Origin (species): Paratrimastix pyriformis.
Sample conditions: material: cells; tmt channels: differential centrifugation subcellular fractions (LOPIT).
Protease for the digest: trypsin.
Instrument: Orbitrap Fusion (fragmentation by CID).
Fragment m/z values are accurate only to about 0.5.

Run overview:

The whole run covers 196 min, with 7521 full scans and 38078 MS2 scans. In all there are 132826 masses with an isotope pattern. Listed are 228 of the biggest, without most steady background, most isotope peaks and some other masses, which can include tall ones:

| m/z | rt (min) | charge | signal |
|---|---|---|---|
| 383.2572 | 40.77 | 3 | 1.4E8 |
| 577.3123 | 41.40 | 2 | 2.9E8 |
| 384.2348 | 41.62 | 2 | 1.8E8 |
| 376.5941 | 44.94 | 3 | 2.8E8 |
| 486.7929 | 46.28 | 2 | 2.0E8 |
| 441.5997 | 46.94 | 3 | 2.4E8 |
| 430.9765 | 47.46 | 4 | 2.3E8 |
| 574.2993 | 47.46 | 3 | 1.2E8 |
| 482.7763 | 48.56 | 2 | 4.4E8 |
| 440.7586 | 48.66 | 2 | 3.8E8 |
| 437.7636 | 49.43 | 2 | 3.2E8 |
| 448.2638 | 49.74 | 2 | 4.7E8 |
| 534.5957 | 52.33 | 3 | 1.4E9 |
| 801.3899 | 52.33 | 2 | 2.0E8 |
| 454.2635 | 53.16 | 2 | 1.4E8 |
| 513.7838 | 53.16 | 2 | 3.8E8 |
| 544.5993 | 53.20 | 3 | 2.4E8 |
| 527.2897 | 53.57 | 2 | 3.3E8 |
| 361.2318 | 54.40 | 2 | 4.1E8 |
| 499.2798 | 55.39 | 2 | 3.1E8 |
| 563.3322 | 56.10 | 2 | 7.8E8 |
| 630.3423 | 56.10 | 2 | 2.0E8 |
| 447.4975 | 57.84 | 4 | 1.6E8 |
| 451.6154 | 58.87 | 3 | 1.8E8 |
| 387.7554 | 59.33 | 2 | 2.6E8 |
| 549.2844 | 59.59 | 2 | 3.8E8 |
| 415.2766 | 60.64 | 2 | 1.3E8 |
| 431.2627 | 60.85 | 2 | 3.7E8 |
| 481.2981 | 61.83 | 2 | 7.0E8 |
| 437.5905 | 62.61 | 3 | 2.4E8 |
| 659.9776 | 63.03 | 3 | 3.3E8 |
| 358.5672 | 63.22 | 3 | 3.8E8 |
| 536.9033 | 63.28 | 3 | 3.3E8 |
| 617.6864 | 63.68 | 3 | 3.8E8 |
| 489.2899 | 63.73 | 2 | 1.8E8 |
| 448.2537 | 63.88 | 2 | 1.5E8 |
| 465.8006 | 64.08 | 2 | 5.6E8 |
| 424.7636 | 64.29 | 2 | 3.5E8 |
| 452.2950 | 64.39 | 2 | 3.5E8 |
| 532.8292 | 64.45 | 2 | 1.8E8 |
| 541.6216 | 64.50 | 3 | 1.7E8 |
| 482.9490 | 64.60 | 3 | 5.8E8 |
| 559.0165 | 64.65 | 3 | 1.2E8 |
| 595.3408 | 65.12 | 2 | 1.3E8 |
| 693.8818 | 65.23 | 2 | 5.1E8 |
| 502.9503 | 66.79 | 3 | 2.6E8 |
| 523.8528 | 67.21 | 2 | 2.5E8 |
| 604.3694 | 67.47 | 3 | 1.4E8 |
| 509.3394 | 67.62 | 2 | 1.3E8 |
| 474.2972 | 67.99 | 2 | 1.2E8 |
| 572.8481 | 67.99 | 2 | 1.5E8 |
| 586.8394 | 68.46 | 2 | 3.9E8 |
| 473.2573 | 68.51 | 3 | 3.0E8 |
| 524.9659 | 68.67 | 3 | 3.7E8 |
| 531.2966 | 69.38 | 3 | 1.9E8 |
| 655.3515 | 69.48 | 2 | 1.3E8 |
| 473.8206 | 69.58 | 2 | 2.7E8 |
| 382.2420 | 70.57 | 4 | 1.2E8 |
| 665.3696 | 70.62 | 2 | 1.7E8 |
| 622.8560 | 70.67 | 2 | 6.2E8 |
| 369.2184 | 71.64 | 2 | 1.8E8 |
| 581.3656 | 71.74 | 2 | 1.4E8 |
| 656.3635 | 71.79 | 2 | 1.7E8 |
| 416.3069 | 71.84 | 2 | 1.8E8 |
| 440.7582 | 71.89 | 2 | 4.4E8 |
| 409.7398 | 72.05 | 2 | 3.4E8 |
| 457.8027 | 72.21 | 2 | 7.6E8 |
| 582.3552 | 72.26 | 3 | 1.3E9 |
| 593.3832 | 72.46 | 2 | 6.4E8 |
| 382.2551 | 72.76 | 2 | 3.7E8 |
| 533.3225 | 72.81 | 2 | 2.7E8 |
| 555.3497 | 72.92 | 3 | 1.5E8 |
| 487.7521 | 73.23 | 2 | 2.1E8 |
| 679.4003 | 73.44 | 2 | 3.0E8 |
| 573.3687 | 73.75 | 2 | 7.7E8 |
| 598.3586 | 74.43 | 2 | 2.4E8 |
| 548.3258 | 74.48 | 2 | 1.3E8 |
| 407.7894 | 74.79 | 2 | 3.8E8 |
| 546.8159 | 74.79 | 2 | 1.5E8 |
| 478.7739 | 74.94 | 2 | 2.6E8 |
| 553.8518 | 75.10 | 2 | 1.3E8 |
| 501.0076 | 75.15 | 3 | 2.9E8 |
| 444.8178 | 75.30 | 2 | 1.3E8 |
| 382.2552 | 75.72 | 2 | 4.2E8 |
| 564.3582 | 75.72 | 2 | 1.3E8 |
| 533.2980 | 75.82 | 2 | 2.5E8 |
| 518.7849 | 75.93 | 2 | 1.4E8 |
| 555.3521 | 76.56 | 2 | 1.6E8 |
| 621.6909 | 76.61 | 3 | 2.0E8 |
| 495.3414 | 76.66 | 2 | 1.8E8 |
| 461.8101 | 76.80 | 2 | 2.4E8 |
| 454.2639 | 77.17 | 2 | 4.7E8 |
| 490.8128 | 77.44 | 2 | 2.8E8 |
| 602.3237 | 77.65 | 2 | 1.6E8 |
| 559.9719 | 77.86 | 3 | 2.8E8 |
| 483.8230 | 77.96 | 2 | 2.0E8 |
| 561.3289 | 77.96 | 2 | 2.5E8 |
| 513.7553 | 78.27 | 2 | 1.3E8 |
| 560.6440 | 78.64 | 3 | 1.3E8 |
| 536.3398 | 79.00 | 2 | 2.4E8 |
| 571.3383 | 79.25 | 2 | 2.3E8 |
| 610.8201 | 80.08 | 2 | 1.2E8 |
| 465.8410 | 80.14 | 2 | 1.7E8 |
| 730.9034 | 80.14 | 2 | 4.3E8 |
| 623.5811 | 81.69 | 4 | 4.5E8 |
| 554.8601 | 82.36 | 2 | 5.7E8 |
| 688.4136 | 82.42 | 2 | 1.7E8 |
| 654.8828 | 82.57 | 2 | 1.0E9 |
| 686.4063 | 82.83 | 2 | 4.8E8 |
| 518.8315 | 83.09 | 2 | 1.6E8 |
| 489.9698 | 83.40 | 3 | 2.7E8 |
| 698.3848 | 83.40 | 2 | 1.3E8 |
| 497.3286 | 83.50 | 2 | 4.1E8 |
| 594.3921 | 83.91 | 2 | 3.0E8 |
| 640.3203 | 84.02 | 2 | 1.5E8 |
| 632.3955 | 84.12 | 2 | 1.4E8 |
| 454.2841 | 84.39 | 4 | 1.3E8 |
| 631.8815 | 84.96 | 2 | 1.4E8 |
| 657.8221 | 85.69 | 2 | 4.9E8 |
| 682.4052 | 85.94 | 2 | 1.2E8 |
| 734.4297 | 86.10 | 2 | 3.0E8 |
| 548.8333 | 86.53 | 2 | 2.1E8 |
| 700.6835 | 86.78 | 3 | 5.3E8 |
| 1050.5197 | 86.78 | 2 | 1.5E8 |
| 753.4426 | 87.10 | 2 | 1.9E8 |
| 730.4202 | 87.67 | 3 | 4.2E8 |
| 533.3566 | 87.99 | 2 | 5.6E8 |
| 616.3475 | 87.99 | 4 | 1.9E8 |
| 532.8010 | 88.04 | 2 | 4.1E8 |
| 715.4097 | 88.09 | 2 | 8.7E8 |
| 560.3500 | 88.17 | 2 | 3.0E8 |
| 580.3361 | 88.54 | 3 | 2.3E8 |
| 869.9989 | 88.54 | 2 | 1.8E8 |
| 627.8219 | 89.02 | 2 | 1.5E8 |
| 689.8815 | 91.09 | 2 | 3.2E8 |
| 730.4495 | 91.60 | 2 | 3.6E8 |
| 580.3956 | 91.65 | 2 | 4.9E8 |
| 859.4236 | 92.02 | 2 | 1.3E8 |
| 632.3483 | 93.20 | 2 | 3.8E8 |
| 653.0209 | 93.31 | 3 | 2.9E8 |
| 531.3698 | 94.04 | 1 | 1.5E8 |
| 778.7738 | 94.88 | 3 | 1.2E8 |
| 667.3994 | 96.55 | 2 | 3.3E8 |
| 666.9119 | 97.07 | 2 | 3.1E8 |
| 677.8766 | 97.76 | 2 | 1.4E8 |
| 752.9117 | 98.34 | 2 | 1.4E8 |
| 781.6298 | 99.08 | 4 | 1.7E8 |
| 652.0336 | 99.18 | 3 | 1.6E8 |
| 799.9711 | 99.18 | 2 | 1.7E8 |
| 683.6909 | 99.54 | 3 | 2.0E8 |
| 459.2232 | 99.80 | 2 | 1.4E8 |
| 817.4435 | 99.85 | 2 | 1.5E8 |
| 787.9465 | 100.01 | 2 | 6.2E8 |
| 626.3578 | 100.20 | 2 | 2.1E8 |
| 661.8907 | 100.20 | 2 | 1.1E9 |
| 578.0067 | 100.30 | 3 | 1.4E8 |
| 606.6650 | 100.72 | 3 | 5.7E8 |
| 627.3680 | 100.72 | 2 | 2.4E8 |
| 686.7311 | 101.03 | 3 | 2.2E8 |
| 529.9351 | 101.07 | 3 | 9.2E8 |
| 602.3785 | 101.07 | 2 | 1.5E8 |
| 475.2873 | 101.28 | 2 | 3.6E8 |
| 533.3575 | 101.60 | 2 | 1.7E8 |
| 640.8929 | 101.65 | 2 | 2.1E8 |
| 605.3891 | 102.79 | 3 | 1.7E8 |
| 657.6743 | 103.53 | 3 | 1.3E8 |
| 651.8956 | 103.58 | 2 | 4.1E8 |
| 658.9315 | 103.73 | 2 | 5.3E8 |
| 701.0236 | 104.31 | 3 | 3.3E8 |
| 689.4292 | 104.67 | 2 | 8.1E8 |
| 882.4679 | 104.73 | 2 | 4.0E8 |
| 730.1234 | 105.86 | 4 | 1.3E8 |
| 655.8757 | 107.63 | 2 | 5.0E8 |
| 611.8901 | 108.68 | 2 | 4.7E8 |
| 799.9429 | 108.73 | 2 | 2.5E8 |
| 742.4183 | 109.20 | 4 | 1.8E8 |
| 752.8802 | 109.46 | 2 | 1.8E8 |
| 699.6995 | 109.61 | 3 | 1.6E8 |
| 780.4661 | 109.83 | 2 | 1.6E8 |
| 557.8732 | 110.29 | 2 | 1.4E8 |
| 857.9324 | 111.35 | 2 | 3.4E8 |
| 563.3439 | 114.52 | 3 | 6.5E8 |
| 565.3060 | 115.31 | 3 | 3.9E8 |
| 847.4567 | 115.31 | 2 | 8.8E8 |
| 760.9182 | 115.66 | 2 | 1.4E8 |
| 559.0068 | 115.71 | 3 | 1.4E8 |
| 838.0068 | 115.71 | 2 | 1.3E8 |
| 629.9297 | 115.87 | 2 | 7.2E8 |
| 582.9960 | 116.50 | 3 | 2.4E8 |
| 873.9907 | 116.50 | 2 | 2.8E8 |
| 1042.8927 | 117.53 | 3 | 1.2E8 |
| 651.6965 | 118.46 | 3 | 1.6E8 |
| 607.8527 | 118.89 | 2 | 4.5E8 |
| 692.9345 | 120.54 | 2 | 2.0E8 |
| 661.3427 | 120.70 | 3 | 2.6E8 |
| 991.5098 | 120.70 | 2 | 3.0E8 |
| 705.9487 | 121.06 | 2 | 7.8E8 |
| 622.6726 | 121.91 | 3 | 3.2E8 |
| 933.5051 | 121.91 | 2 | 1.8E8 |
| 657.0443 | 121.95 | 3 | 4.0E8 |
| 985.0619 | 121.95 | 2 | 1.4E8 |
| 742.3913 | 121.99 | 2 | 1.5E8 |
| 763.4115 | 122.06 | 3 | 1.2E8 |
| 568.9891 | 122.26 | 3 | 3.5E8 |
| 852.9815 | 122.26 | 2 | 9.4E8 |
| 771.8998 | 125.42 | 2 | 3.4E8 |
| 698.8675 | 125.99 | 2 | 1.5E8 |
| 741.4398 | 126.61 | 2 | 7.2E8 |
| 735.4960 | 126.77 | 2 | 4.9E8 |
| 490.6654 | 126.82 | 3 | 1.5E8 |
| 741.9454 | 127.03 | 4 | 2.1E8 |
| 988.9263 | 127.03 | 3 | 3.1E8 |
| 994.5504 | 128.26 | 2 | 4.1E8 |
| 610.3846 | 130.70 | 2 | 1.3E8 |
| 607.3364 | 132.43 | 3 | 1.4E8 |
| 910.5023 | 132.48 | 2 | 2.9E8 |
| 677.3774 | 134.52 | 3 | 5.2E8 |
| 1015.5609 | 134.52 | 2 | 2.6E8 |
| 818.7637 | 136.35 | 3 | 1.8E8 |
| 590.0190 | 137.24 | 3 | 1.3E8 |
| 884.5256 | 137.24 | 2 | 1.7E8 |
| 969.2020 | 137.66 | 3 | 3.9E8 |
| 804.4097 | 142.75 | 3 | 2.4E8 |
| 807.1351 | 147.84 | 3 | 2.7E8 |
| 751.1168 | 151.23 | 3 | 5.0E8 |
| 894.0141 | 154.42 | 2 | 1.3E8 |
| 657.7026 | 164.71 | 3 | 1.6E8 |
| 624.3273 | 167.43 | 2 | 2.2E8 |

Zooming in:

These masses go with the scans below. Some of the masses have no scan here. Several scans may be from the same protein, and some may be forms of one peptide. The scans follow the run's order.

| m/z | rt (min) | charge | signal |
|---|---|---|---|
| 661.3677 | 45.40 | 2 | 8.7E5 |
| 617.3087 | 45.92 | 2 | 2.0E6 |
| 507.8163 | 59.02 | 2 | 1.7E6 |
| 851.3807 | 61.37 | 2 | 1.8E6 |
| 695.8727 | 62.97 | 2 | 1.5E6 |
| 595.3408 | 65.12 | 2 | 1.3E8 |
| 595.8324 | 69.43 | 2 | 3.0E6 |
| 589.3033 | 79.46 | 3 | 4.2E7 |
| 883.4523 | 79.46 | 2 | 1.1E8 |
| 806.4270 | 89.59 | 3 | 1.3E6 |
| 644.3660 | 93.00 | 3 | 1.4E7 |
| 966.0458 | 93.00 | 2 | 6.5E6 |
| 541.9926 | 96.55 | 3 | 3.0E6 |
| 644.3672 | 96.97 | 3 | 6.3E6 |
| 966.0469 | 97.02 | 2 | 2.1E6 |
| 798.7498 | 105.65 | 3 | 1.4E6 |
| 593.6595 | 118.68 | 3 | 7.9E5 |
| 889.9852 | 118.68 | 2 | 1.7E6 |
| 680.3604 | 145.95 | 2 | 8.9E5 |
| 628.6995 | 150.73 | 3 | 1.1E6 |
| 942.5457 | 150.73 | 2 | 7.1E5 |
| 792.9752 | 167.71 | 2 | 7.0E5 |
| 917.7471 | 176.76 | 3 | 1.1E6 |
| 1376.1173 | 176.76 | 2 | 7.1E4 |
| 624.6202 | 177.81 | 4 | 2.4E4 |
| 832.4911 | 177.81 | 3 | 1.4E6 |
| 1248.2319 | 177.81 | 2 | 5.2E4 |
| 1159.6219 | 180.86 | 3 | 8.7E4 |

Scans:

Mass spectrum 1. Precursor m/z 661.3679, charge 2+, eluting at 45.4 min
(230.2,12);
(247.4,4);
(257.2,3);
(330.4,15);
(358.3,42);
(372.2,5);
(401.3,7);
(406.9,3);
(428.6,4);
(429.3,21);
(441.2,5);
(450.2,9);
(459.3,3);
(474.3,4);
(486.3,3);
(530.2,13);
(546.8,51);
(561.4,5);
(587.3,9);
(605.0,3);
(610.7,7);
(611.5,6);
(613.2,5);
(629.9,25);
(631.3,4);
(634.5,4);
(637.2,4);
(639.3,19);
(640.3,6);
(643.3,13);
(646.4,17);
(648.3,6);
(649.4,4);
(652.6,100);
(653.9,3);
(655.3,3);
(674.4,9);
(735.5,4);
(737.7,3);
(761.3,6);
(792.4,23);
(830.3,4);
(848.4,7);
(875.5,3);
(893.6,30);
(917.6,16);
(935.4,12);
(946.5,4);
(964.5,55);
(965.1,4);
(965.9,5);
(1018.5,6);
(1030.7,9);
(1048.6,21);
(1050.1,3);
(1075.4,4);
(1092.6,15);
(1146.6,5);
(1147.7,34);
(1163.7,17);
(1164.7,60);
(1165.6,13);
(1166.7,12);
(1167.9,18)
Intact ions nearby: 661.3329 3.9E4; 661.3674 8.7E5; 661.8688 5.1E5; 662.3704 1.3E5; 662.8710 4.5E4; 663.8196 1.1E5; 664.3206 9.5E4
Best candidate: [TMT6plex]-QATGSSSSLVR
Posterior probability: 99%
From: Centriolar and ciliogenesis-associated protein HYLS1 C-terminal domain-containing protein (PAPYR_2612, A0ABQ8UUV1)
Peak annotations:
257.2  y2-NH3
330.4  a1
358.3  b1
401.3  a2
429.3  b2
474.3  y4
530.2  b3
561.4  y5
587.3  b4
631.3  y6-NH3
646.4  a5
648.3  y6
652.6  prec-H2O 2+
674.4  b5
735.5  y7
761.3  b6
792.4  y8
830.3  b7-H2O
848.4  b7
875.5  y9-H2O
893.6  y9
917.6  b8-H2O
935.4  b8
946.5  y10-H2O
964.5  y10
1030.7  b9-H2O
1048.6  b9
1147.7  b10

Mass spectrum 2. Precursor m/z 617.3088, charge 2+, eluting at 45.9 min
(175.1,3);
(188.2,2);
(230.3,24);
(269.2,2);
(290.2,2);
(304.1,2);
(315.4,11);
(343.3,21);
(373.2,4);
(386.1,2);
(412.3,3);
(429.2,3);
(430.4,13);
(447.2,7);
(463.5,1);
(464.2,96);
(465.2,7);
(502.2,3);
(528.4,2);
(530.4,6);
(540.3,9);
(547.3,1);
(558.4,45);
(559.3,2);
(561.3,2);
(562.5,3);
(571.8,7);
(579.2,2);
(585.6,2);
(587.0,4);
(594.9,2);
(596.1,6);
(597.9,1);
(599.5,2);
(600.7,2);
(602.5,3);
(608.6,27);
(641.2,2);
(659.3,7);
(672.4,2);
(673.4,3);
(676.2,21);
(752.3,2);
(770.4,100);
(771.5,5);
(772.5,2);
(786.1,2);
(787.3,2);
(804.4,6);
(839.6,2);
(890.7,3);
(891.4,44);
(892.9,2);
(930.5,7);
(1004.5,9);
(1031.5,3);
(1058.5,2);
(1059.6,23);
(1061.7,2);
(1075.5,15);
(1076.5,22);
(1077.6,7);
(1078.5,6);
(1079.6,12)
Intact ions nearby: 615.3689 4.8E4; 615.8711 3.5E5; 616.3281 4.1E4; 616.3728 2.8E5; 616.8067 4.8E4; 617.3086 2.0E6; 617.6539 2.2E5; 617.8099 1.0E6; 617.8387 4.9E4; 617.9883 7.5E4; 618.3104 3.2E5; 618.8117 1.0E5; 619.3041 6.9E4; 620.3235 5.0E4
Best candidate: [TMT6plex]-ISQPDC[Carbamidomethyl]ER
Posterior probability: 99%
From: Adenylate kinase 2 (PAPYR_5183, A0ABQ8UI60)
Peak annotations:
175.1  y1
315.4  a1
343.3  b1
412.3  b2-H2O
430.4  b2
447.2  y3-NH3
464.2  y3
465.2  y3 isotope
530.4  a3
540.3  b3-H2O
558.4  b3
559.3  b3 isotope
579.2  y4
608.6  prec-H2O 2+
659.3  y5-NH3
676.2  y5
770.4  b5
771.5  b5 isotope
787.3  y6-NH3
804.4  y6
891.4  y7
930.5  b6
1031.5  a7
1059.6  b7

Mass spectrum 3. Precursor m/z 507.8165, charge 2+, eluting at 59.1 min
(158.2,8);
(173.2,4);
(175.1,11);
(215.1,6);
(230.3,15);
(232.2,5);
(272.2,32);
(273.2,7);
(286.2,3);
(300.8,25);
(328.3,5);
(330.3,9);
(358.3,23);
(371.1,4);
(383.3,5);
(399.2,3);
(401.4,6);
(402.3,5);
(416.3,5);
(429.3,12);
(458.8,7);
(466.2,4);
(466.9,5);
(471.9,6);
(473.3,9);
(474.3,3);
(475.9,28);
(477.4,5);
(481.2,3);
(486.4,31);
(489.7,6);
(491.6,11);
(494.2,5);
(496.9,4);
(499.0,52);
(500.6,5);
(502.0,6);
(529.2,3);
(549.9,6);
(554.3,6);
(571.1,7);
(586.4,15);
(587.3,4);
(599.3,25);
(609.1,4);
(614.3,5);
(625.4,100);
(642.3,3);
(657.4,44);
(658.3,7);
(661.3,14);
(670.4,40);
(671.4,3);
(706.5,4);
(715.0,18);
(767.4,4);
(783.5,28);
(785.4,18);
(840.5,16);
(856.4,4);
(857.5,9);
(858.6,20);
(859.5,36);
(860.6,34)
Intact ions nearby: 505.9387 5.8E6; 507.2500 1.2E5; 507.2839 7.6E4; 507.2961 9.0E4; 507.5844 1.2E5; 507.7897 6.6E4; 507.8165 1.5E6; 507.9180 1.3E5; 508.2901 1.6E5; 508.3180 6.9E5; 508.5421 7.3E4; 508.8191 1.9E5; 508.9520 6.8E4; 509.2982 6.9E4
Best candidate: [TMT6plex]-QAGIAIGR
Posterior probability: 99%
From: Pre-mRNA-splicing factor ini1 (PAPYR_6132, A0ABQ8UFX3)
Peak annotations:
175.1  y1
215.1  y2-NH3
232.2  y2
328.3  y3-NH3
330.3  a1
358.3  b1
416.3  y4
429.3  b2
486.4  b3
499.0  prec-H2O 2+
529.2  y5
586.4  y6
587.3  y6 isotope
599.3  b4
657.4  y7
658.3  y7 isotope
670.4  b5
671.4  b5 isotope
783.5  b6
840.5  b7

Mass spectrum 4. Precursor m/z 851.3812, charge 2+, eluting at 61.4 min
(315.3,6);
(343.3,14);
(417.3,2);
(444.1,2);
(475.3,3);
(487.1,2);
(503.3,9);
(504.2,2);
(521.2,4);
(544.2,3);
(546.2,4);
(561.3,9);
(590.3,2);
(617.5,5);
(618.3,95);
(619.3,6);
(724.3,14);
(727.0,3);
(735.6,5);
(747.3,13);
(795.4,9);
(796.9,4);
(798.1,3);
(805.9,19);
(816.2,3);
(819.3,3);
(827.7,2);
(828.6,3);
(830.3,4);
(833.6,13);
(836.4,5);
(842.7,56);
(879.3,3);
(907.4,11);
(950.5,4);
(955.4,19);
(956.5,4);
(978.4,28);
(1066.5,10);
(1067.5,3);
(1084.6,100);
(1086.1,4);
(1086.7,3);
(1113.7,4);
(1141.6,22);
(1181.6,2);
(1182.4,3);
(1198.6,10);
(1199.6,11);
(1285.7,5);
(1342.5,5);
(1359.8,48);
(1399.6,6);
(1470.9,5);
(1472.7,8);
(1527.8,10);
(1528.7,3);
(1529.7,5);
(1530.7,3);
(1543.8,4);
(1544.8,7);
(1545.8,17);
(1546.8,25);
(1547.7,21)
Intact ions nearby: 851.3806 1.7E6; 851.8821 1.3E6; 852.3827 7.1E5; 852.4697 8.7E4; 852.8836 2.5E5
Best candidate: [TMT6plex]-IC[Carbamidomethyl]DEC[Carbamidomethyl]AYGSNAGR
Posterior probability: 99%
From: Pre-mRNA-splicing factor ini1 (PAPYR_6132, A0ABQ8UFX3)
Peak annotations:
315.3  a1
343.3  b1
417.3  y4
475.3  a2
503.3  b2
561.3  y6
590.3  a3
618.3  b3
619.3  b3 isotope
724.3  y7
747.3  b4
795.4  y8
842.7  prec-H2O 2+
907.4  b5
950.5  a6
955.4  y9
956.5  y9 isotope
978.4  b6
1066.5  y10-H2O
1084.6  y10
1141.6  b7
1182.4  y11-NH3
1198.6  b8
1199.6  y11
1285.7  b9
1342.5  y12-NH3
1359.8  y12
1399.6  b10
1527.8  b12
1528.7  b12 isotope

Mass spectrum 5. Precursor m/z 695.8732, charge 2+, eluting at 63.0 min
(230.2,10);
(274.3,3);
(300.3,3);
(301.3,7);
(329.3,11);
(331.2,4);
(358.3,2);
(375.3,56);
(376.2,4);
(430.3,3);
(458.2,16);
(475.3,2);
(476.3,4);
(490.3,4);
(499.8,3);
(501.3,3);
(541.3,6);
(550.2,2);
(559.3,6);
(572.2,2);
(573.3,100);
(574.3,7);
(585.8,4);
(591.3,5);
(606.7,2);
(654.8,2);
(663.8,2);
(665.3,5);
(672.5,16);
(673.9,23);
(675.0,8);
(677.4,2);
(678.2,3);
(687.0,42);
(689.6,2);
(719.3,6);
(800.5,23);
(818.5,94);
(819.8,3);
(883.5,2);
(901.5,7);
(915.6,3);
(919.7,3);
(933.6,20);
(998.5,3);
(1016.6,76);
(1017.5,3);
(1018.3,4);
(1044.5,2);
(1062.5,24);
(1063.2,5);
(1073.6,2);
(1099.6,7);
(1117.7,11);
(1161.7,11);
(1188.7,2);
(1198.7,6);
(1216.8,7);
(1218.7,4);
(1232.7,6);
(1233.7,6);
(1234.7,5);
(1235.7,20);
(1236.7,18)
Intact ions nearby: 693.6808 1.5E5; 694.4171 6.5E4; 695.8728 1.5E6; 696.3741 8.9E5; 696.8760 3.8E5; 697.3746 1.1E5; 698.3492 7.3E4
Best candidate: [TMT6plex]-VEDVQTDTVR
Posterior probability: 99%
From: Protein MAK16 homolog (PAPYR_2647, A0ABQ8URN0)
Peak annotations:
274.3  y2
301.3  a1
329.3  b1
358.3  y3-NH3
375.3  y3
376.2  y3 isotope
430.3  a2
458.2  b2
490.3  y4
573.3  b3
591.3  y5
672.5  b4
687.0  prec-H2O 2+
719.3  y6
800.5  b5
818.5  y7
883.5  b6-H2O
901.5  b6
915.6  y8-H2O
933.6  y8
998.5  b7-H2O
1016.6  b7
1017.5  b7 isotope
1044.5  y9-H2O
1062.5  y9
1099.6  b8-H2O
1117.7  b8
1188.7  a9
1198.7  b9-H2O
1216.8  b9

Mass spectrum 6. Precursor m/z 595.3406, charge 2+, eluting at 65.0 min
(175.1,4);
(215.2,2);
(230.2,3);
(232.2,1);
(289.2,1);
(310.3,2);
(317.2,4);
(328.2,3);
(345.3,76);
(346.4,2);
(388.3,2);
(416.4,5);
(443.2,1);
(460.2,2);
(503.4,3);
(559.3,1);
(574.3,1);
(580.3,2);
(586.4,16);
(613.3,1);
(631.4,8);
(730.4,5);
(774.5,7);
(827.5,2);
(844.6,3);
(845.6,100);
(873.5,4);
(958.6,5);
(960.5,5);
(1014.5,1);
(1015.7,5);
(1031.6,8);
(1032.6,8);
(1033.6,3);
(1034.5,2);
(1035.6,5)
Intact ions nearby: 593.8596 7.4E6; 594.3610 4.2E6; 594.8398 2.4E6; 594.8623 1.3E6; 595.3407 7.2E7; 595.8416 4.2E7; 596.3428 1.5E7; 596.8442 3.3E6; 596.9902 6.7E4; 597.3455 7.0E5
Best candidate: [TMT6plex]-SVSQVDLGR
Posterior probability: 99%
From: Membrane protein (PAPYR_5999, A0ABQ8ULF5)
Peak annotations:
175.1  y1
215.2  y2-NH3
232.2  y2
289.2  a1
317.2  b1
328.2  y3-NH3
345.3  y3
388.3  a2
416.4  b2
503.4  b3
586.4  prec-H2O 2+
631.4  b4
730.4  b5
774.5  y7
827.5  b6-H2O
845.6  b6
873.5  y8
958.6  b7
1015.7  b8

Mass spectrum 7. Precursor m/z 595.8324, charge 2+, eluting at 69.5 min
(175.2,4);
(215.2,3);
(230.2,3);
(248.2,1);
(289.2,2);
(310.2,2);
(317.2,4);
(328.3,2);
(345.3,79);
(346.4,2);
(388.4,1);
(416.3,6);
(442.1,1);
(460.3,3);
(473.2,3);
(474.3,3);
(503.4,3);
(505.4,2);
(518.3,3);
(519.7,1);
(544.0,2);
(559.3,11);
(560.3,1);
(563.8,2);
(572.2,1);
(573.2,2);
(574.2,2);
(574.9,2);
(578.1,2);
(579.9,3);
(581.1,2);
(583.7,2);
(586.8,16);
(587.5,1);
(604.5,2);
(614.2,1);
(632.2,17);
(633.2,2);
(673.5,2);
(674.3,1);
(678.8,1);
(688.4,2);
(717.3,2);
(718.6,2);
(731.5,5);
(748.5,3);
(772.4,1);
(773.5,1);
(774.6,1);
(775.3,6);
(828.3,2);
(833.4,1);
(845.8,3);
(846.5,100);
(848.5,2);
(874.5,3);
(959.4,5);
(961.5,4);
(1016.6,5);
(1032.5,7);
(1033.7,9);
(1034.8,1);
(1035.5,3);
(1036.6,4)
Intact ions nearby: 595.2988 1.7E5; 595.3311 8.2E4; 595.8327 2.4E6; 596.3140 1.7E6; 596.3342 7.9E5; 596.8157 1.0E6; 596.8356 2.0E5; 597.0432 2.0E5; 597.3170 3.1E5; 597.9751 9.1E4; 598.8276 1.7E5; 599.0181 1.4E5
Compared with scan 6, the neutral mass is about 0.98 Da heavier. Recurring here: that scan's b1, b2, b3, y1 and y3.
Best candidate: [TMT6plex]-SVSQ[Deamidated]VDLGR
Posterior probability: 99%
From: Membrane protein (PAPYR_5999, A0ABQ8ULF5)
Peak annotations:
175.2  y1
215.2  y2-NH3
317.2  b1
328.3  y3-NH3
345.3  y3
416.3  b2
460.3  y4
503.4  b3
559.3  y5
560.3  y5 isotope
586.8  prec-H2O 2+
632.2  b4
633.2  b4 isotope
731.5  b5
846.5  b6
874.5  y8
959.4  b7
1016.6  b8

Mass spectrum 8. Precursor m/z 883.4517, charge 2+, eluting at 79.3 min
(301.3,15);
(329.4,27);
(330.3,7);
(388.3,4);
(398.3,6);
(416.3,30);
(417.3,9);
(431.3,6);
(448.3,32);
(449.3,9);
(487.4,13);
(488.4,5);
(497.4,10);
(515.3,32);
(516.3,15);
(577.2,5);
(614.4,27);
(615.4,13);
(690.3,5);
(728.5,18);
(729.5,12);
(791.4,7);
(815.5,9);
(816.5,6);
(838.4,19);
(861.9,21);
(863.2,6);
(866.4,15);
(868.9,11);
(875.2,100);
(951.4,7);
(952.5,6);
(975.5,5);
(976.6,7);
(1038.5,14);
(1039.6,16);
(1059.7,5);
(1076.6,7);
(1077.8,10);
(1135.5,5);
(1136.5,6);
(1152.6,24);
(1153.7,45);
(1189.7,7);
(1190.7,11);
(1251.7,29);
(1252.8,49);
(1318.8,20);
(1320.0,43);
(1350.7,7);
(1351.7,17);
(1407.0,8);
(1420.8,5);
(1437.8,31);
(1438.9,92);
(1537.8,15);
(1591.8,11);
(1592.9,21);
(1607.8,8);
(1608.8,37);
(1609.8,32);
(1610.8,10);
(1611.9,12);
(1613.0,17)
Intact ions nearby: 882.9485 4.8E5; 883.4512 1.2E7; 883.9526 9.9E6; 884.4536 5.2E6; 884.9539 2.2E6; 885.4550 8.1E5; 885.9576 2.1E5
Best candidate: [TMT6plex]-VSVVNSC[Carbamidomethyl]TLESGER
Posterior probability: 99%
From: Membrane protein (PAPYR_5999, A0ABQ8ULF5)
Peak annotations:
301.3  a1
329.4  b1
388.3  a2
398.3  b2-H2O
416.3  b2
417.3  b2 isotope
431.3  y4-NH3
448.3  y4
449.3  y4 isotope
487.4  a3
497.4  b3-H2O
515.3  b3
516.3  b3 isotope
614.4  b4
615.4  b4 isotope
690.3  y6
728.5  b5
791.4  y7
815.5  b6
816.5  b6 isotope
951.4  y8
975.5  b7
1038.5  y9
1059.7  b8-NH3
1076.6  b8
1135.5  y10-NH3
1152.6  y10
1189.7  b9
1251.7  y11
1318.8  b10
1350.7  y12
1420.8  y13-NH3
1437.8  y13
1591.8  b13

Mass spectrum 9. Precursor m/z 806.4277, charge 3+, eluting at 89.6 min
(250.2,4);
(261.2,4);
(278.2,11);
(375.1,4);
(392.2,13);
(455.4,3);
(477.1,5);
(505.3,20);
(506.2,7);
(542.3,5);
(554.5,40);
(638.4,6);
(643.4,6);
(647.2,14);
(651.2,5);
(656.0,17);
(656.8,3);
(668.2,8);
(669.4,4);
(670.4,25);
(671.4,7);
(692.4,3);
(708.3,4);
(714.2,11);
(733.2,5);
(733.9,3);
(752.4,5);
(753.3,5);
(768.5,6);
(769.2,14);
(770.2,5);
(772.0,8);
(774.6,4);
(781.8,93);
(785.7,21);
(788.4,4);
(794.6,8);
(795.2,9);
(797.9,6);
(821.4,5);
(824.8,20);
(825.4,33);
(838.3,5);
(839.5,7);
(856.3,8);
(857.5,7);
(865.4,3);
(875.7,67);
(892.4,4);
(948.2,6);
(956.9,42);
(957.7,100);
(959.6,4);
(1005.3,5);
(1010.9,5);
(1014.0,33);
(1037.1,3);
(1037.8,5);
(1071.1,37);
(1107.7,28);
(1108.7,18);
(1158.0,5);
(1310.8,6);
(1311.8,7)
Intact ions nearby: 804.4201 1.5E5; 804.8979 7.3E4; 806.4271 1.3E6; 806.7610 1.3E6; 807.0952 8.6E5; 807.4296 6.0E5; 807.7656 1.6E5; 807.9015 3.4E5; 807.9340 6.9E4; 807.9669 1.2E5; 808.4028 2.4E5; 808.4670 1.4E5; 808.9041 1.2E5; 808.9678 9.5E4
Best candidate: NYNIYTSPK[TMT6plex]PPQDPEVLGR
Posterior probability: 99%
From: Adenylate kinase 2 (PAPYR_5183, A0ABQ8UI60)
Peak annotations:
250.2  a2
261.2  b2-NH3
278.2  b2
375.1  b3-NH3
392.2  b3
505.3  b4
506.2  b4 isotope
554.5  y10 2+
647.2  b9-H2O 2+
656.0  b9 2+
668.2  b5
670.4  y6
671.4  y6 isotope
714.2  y17 3+
733.2  y11 2+
752.4  b6-NH3
781.8  y12 2+
785.7  y7
825.4  y13 2+
839.5  b7-NH3
875.7  y14 2+
956.9  y15 2+
1014.0  y16 2+
1037.1  b16 2+
1071.1  y17 2+
1107.7  y10
1108.7  y10 isotope
1310.8  b9

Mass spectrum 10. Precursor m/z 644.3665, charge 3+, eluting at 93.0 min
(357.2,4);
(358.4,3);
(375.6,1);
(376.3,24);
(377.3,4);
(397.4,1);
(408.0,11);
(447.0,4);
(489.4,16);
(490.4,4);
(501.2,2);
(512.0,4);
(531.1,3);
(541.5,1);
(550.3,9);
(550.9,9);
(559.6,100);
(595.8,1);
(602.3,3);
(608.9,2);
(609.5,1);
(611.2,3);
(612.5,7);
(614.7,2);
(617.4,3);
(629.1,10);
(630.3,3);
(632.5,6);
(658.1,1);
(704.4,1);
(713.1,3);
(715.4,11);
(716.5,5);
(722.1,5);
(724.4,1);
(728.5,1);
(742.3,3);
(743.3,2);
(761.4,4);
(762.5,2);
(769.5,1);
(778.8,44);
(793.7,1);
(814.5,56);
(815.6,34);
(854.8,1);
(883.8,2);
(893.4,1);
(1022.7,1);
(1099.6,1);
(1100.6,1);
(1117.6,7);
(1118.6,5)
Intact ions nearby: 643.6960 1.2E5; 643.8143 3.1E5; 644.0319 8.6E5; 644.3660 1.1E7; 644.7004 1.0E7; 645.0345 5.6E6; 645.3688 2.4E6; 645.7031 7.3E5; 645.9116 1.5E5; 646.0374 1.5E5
Best candidate: [TMT6plex]-ATAEIVPGSN[Deamidated]GSQLK[TMT6plex]
Posterior probability: 95%
From: Membrane protein (PAPYR_5999, A0ABQ8ULF5)
Peak annotations:
376.3  y1
377.3  y1 isotope
408.0  b6 2+
489.4  y2
490.4  y2 isotope
550.3  y9-H2O 2+
559.6  y9 2+
602.3  b4
617.4  y3
713.1  b13-H2O 2+
715.4  b5
716.5  b5 isotope
722.1  b13 2+
761.4  y5
762.5  y5 isotope
778.8  b14 2+
814.5  b6
815.6  b6 isotope
1117.6  y9
1118.6  y9 isotope

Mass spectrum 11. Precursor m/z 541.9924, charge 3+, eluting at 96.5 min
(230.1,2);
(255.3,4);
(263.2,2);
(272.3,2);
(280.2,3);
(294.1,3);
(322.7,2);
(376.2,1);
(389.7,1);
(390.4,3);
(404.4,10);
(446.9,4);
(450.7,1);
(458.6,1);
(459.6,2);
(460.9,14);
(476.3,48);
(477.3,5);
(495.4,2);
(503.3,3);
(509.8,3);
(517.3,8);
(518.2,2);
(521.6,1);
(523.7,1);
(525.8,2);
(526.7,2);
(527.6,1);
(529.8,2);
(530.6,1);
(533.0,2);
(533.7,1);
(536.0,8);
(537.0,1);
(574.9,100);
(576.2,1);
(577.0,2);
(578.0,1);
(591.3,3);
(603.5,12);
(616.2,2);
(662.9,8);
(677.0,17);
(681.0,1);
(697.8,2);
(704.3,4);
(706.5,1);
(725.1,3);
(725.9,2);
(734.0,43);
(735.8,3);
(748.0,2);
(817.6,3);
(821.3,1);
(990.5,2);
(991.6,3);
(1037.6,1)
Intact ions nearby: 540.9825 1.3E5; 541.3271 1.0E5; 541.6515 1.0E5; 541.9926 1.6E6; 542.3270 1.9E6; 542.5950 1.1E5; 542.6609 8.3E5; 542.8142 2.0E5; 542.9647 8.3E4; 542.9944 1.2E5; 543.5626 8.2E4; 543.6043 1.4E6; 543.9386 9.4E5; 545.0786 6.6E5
Best candidate: [TMT6plex]-K[TMT6plex]GYLLDGFPR
Posterior probability: 99%
From: Adenylate kinase 2 (PAPYR_5183, A0ABQ8UI60)
Peak annotations:
272.3  y2
294.1  b1 2+
322.7  b2 2+
404.4  b3 2+
460.9  b4 2+
476.3  y4
477.3  y4 isotope
517.3  b5 2+
536.0  prec-H2O 3+
574.9  b6 2+
591.3  y5
603.5  b7 2+
677.0  b8 2+
704.3  y6
817.6  y7

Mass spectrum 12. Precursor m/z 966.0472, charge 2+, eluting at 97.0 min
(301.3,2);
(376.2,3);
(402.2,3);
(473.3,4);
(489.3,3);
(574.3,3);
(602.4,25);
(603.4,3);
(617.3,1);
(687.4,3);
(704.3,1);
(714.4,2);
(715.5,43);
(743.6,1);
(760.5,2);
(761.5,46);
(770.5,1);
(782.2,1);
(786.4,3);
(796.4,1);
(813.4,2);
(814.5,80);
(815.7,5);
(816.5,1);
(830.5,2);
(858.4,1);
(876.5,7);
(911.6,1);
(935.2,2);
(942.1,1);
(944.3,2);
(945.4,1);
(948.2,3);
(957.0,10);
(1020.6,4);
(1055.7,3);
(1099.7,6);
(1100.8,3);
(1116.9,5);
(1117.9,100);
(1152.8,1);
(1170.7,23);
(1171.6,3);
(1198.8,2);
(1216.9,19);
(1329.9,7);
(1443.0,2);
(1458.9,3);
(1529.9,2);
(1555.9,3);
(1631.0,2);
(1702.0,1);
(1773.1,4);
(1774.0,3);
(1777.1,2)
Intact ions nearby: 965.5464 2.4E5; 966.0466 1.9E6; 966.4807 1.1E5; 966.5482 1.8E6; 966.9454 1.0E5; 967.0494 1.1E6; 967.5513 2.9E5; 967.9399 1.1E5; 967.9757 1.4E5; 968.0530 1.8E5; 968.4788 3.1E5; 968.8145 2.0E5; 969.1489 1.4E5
Same neutral mass as scan 10, at another charge, but 4 min later. Shared peaks include scan 10's b4, b5, b6, y1, y2, y5 and y9.
Best candidate: [TMT6plex]-ATAEIVPGSN[Deamidated]GSQLK[TMT6plex]
Posterior probability: 99%
From: Membrane protein (PAPYR_5999, A0ABQ8ULF5)
Peak annotations:
376.2  y1
402.2  b2
473.3  b3
489.3  y2
574.3  a4
602.4  b4
603.4  b4 isotope
715.5  b5
761.5  y5
786.4  a6
814.5  b6
815.7  b6 isotope
876.5  y6
911.6  b7
957.0  prec-H2O 2+
1020.6  y8
1055.7  b9
1099.7  y9-H2O
1117.9  y9
1170.7  b10
1171.6  b10 isotope
1216.9  y10
1329.9  y11
1458.9  y12
1529.9  y13
1555.9  b14

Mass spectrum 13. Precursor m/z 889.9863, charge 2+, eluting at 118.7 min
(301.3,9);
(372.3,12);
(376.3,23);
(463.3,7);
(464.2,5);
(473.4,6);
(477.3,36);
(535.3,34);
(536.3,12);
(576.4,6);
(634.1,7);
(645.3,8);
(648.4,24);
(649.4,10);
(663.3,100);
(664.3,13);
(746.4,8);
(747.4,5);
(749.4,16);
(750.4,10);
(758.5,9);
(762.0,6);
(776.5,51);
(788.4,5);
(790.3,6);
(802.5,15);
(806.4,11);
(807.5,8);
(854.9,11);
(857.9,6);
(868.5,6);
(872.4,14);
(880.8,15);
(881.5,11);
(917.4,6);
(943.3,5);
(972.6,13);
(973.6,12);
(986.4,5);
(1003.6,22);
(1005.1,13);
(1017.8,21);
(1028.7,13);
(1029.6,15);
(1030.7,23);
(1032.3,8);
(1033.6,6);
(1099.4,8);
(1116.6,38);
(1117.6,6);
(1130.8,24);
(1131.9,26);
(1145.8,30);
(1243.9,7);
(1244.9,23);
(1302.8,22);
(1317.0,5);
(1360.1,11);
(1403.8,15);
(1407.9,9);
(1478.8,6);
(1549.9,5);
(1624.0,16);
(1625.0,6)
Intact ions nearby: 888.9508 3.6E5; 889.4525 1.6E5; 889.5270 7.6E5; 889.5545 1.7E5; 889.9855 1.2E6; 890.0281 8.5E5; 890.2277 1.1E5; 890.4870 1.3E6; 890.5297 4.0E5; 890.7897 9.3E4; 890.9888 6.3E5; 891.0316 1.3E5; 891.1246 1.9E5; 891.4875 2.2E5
Best candidate: AQGYDVQQLIWTK[TMT6plex]
Posterior probability: 99%
From: Membrane protein (PAPYR_5999, A0ABQ8ULF5)
Peak annotations:
376.3  y1
477.3  y2
535.3  b5
536.3  b5 isotope
645.3  y3-H2O
663.3  y3
664.3  y3 isotope
758.5  y4-H2O
762.0  y10 2+
776.5  y4
872.4  b8-H2O
986.4  b9-NH3
1003.6  b9
1017.8  y6
1116.6  b10
1117.6  b10 isotope
1145.8  y7
1244.9  y8
1302.8  b11
1403.8  b12

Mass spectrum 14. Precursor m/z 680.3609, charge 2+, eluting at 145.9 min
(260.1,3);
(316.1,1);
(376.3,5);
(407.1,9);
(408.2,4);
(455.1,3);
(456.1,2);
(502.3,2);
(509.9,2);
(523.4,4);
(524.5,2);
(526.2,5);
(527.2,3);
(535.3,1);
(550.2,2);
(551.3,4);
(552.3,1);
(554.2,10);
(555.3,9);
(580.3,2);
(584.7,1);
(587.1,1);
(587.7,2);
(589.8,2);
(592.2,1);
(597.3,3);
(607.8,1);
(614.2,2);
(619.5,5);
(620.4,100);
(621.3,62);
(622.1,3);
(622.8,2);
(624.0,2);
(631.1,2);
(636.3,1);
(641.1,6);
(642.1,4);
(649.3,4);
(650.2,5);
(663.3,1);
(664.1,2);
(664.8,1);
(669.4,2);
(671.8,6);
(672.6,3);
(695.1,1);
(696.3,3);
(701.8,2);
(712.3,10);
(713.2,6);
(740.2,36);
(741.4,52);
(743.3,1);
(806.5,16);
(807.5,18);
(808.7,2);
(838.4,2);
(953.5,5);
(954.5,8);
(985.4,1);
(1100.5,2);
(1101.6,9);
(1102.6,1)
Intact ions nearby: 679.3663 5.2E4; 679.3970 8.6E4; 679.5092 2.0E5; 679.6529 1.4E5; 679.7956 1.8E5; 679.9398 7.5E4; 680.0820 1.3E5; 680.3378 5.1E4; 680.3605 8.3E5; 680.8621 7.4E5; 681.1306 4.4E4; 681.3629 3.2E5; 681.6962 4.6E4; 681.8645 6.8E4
Best candidate: VC[Carbamidomethyl]FFWPFK[TMT6plex]
Posterior probability: 99%
From: Membrane protein (PAPYR_5999, A0ABQ8ULF5)
Peak annotations:
260.1  b2
376.3  y1
407.1  b3
523.4  y2
524.5  y2 isotope
526.2  a4
554.2  b4
620.4  y3
712.3  a5
740.2  b5
806.5  y4
953.5  y5
1100.5  y6

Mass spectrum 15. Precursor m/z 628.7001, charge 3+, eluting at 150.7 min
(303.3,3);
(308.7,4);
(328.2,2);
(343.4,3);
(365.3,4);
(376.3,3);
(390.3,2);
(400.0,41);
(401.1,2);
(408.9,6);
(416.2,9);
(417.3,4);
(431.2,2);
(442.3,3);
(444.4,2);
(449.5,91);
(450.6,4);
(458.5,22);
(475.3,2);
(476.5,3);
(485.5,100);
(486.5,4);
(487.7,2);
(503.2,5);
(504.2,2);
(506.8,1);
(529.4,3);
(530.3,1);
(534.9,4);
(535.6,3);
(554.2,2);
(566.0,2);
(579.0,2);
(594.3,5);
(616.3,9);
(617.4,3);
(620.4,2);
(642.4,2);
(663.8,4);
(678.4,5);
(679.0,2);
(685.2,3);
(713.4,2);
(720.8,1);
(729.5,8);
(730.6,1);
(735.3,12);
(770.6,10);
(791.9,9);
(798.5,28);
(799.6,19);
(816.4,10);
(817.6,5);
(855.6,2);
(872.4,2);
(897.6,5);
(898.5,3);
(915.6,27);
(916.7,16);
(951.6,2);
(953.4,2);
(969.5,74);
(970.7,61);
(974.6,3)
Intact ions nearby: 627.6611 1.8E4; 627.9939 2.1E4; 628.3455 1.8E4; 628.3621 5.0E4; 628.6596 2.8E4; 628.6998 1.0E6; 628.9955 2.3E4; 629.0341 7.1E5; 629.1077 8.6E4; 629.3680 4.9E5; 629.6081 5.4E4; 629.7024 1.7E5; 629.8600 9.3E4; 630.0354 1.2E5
Best candidate: [TMT6plex]-C[Carbamidomethyl]ILLSVPDDLLIQR
Posterior probability: 99%
From: Adenylate kinase 2 (PAPYR_5183, A0ABQ8UI60)
Peak annotations:
416.2  y3
458.5  b6 2+
485.5  y8 2+
503.2  b2
504.2  b2 isotope
529.4  y4
534.9  y9 2+
616.3  b3
617.4  b3 isotope
642.4  y5
678.4  b10 2+
729.5  b4
730.6  b4 isotope
735.3  b11 2+
791.9  b12 2+
798.5  b5-H2O
816.4  b5
817.6  b5 isotope
872.4  y7
915.6  b6
916.7  b6 isotope
969.5  y8

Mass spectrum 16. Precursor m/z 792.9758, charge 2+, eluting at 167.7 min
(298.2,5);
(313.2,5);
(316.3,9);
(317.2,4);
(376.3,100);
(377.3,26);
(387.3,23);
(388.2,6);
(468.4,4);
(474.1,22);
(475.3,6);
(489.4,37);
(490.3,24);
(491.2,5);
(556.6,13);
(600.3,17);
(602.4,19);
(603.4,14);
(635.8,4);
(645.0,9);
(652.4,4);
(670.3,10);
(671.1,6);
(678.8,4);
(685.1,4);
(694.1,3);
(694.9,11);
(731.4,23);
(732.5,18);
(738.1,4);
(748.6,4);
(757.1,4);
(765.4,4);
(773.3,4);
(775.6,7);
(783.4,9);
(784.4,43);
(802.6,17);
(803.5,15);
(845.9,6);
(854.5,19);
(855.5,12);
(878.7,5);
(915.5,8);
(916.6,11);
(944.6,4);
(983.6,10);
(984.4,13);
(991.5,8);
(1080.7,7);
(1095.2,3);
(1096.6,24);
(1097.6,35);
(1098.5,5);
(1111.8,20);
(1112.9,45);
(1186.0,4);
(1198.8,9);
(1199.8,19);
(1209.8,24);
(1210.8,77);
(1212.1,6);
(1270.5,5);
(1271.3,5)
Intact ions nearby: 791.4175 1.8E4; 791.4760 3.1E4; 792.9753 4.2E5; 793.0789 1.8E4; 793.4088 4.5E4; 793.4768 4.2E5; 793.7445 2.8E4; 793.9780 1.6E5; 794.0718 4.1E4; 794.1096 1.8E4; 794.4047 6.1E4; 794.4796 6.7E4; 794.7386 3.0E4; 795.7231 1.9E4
Best candidate: [Acetyl]-SSVASPVLAELLK[TMT6plex]
Posterior probability: 99%
From: ARF-GAP domain 15 (PAPYR_6341, A0ABQ8UK33)
Peak annotations:
298.2  b3-H2O
316.3  b3
376.3  y1
377.3  y1 isotope
387.3  b4
388.2  b4 isotope
474.1  b5
475.3  b5 isotope
489.4  y2
556.6  y8 2+
602.4  y3
652.4  b7-H2O
670.3  b7
685.1  y11 2+
731.4  y4
765.4  b8-H2O
783.4  b8
802.6  y5
854.5  b9
855.5  b9 isotope
915.5  y6
983.6  b10
1096.6  b11
1111.8  y8
1198.8  y9
1209.8  b12

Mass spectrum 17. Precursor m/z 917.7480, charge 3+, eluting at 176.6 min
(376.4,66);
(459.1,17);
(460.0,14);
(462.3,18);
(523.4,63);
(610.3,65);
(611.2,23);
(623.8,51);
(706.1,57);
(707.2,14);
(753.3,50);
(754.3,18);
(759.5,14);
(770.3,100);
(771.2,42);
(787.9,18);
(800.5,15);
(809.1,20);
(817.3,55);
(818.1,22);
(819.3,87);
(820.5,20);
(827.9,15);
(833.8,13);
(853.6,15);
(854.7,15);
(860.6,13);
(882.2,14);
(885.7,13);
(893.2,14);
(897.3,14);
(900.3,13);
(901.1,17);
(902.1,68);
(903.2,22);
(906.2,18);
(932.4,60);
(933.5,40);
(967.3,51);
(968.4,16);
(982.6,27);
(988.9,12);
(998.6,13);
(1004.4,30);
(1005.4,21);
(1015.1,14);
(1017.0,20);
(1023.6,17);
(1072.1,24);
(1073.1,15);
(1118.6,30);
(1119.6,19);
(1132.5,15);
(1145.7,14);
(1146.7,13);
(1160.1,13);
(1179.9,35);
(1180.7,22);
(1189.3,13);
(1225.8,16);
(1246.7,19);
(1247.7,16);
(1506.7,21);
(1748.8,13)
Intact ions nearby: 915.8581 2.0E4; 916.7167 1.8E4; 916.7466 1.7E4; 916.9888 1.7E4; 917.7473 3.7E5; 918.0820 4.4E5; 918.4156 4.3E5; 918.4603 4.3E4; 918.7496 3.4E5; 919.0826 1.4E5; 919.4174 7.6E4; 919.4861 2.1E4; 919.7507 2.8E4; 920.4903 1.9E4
Best candidate: [Acetyl]-MQC[Carbamidomethyl]DEIIWQC[Carbamidomethyl]VNQSFC[Carbamidomethyl]SFK[TMT6plex]
Posterior probability: 99%
From: Protein MAK16 homolog (PAPYR_2647, A0ABQ8URN0)
Peak annotations:
376.4  y1
462.3  b3
523.4  y2
610.3  y3
611.2  y3 isotope
623.8  b9 2+
706.1  b5
707.2  b5 isotope
753.3  b11 2+ or y10 2+
770.3  y4
771.2  y4 isotope
817.3  y11 2+
819.3  b6
932.4  b7
933.5  b7 isotope
967.3  y13 2+
982.6  b15-H2O 2+
1004.4  y6
1005.4  y6 isotope
1023.6  y14 2+
1118.6  b8
1119.6  b8 isotope
1132.5  y7
1145.7  y16 2+
1179.9  b18-H2O 2+
1225.8  y17 2+
1246.7  y8
1247.7  y8 isotope

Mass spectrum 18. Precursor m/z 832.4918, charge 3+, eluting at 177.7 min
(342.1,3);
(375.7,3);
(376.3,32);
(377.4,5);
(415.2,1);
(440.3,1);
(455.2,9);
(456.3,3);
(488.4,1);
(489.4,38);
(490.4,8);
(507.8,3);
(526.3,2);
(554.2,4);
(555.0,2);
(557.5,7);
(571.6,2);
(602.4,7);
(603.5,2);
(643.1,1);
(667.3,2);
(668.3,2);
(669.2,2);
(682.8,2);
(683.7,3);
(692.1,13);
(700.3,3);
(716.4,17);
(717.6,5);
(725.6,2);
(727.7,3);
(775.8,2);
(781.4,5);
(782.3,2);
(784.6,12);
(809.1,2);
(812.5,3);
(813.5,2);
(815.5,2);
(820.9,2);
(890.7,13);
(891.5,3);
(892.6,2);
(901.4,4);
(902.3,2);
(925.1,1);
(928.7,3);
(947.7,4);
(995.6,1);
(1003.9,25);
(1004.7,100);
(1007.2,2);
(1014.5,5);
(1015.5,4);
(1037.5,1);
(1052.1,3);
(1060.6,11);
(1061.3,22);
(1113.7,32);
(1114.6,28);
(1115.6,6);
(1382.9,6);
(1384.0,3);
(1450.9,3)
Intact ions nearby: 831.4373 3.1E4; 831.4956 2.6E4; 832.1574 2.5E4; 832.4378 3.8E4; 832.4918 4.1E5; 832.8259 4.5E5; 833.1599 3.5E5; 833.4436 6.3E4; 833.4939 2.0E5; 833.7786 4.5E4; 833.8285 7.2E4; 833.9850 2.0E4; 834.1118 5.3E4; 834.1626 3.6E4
Best candidate: [TMT6plex]-PIMESGGLVPDELVINLLK[TMT6plex]
Posterior probability: 99%
From: Adenylate kinase 2 (PAPYR_5183, A0ABQ8UI60)
Peak annotations:
376.3  y1
377.4  y1 isotope
489.4  y2
490.4  y2 isotope
557.5  b9 2+
602.4  y3
603.5  y3 isotope
692.1  y10 2+
700.3  b4
716.4  y4
717.6  y4 isotope
784.6  b13 2+
812.5  y5-NH3
890.7  b15 2+
901.4  b7
902.3  b7 isotope
928.7  y6
947.7  b16 2+
1003.9  b17 2+
1014.5  b8
1015.5  b8 isotope
1060.6  b18 2+
1113.7  b9
1114.6  b9 isotope
1382.9  y10
1384.0  y10 isotope

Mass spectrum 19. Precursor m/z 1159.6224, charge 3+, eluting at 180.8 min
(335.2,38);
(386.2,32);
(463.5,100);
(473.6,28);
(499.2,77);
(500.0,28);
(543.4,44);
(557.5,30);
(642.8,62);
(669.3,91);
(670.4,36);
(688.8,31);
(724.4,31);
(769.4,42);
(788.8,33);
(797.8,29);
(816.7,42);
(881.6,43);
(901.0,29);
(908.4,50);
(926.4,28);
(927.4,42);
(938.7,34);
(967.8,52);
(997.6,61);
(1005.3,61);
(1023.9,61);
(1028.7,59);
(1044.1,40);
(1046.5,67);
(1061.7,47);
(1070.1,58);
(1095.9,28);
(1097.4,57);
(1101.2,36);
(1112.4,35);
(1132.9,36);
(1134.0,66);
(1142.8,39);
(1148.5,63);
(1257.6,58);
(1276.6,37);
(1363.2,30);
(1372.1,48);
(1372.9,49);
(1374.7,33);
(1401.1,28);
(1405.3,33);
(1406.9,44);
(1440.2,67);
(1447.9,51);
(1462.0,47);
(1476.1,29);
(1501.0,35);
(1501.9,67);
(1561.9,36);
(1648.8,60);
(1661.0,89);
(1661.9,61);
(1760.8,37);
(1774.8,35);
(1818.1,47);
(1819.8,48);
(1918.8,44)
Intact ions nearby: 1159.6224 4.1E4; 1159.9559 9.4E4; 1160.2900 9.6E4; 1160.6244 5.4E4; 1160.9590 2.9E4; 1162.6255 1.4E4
Best candidate: unassigned

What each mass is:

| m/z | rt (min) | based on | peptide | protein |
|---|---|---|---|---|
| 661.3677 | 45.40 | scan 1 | [TMT6plex]-QATGSSSSLVR | Centriolar and ciliogenesis-associated protein HYLS1 C-terminal domain-containing protein (A0ABQ8UUV1) |
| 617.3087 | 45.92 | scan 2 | [TMT6plex]-ISQPDC[Carbamidomethyl]ER | Adenylate kinase 2 (A0ABQ8UI60) |
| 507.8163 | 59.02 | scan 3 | [TMT6plex]-QAGIAIGR | Pre-mRNA-splicing factor ini1 (A0ABQ8UFX3) |
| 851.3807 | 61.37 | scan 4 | [TMT6plex]-IC[Carbamidomethyl]DEC[Carbamidomethyl]AYGSNAGR | Pre-mRNA-splicing factor ini1 (A0ABQ8UFX3) |
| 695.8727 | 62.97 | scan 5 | [TMT6plex]-VEDVQTDTVR | Protein MAK16 homolog (A0ABQ8URN0) |
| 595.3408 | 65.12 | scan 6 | [TMT6plex]-SVSQVDLGR | Membrane protein (A0ABQ8ULF5) |
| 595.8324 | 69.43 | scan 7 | [TMT6plex]-SVSQ[Deamidated]VDLGR | Membrane protein (A0ABQ8ULF5) |
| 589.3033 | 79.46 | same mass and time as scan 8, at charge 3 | [TMT6plex]-VSVVNSC[Carbamidomethyl]TLESGER | Membrane protein (A0ABQ8ULF5) |
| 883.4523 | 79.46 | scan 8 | [TMT6plex]-VSVVNSC[Carbamidomethyl]TLESGER | Membrane protein (A0ABQ8ULF5) |
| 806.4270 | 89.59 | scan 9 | NYNIYTSPK[TMT6plex]PPQDPEVLGR | Adenylate kinase 2 (A0ABQ8UI60) |
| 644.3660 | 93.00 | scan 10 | [TMT6plex]-ATAEIVPGSN[Deamidated]GSQLK[TMT6plex] | Membrane protein (A0ABQ8ULF5) |
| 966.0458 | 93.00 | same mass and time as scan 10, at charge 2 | [TMT6plex]-ATAEIVPGSN[Deamidated]GSQLK[TMT6plex] | Membrane protein (A0ABQ8ULF5) |
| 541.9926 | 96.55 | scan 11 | [TMT6plex]-K[TMT6plex]GYLLDGFPR | Adenylate kinase 2 (A0ABQ8UI60) |
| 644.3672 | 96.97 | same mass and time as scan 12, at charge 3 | [TMT6plex]-ATAEIVPGSN[Deamidated]GSQLK[TMT6plex] | Membrane protein (A0ABQ8ULF5) |
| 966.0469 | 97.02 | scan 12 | [TMT6plex]-ATAEIVPGSN[Deamidated]GSQLK[TMT6plex] | Membrane protein (A0ABQ8ULF5) |
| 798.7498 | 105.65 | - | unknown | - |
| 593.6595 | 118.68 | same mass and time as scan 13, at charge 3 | AQGYDVQQLIWTK[TMT6plex] | Membrane protein (A0ABQ8ULF5) |
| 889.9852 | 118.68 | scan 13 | AQGYDVQQLIWTK[TMT6plex] | Membrane protein (A0ABQ8ULF5) |
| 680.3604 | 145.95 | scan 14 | VC[Carbamidomethyl]FFWPFK[TMT6plex] | Membrane protein (A0ABQ8ULF5) |
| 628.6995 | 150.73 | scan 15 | [TMT6plex]-C[Carbamidomethyl]ILLSVPDDLLIQR | Adenylate kinase 2 (A0ABQ8UI60) |
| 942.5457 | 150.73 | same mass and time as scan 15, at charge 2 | [TMT6plex]-C[Carbamidomethyl]ILLSVPDDLLIQR | Adenylate kinase 2 (A0ABQ8UI60) |
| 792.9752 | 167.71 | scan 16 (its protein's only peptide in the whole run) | [Acetyl]-SSVASPVLAELLK[TMT6plex] | ARF-GAP domain 15 (A0ABQ8UK33) (rests on one peptide) |
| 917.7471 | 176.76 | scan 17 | [Acetyl]-MQC[Carbamidomethyl]DEIIWQC[Carbamidomethyl]VNQSFC[Carbamidomethyl]SFK[TMT6plex] | Protein MAK16 homolog (A0ABQ8URN0) |
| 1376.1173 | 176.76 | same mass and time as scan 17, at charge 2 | [Acetyl]-MQC[Carbamidomethyl]DEIIWQC[Carbamidomethyl]VNQSFC[Carbamidomethyl]SFK[TMT6plex] | Protein MAK16 homolog (A0ABQ8URN0) |
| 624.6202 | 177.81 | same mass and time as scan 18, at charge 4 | [TMT6plex]-PIMESGGLVPDELVINLLK[TMT6plex] | Adenylate kinase 2 (A0ABQ8UI60) |
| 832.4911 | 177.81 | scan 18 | [TMT6plex]-PIMESGGLVPDELVINLLK[TMT6plex] | Adenylate kinase 2 (A0ABQ8UI60) |
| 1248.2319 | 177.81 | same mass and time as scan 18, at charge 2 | [TMT6plex]-PIMESGGLVPDELVINLLK[TMT6plex] | Adenylate kinase 2 (A0ABQ8UI60) |
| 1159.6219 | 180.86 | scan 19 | unknown | - |

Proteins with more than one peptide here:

- Scans 2, 9, 11, 15 and 18: 5 peptides of Adenylate kinase 2 (PAPYR_5183, A0ABQ8UI60). These scans cover residues 74-92, 95-112, 299-312 and 325-343 of its 405 residues.
- Scans 3 and 4: 2 peptides of Pre-mRNA-splicing factor ini1 (PAPYR_6132, A0ABQ8UFX3). These scans cover residues 87-94 and 118-130 of its 185 residues.
- Scans 5 and 17: 2 peptides of Protein MAK16 homolog (PAPYR_2647, A0ABQ8URN0). These scans cover residues 1-19 and 128-137 of its 232 residues.
- Scans 6, 7, 8, 10, 12, 13 and 14: 5 peptides of Membrane protein (PAPYR_5999, A0ABQ8ULF5). These scans cover residues 119-127, 162-175, 180-202 and 250-262 of its 269 residues.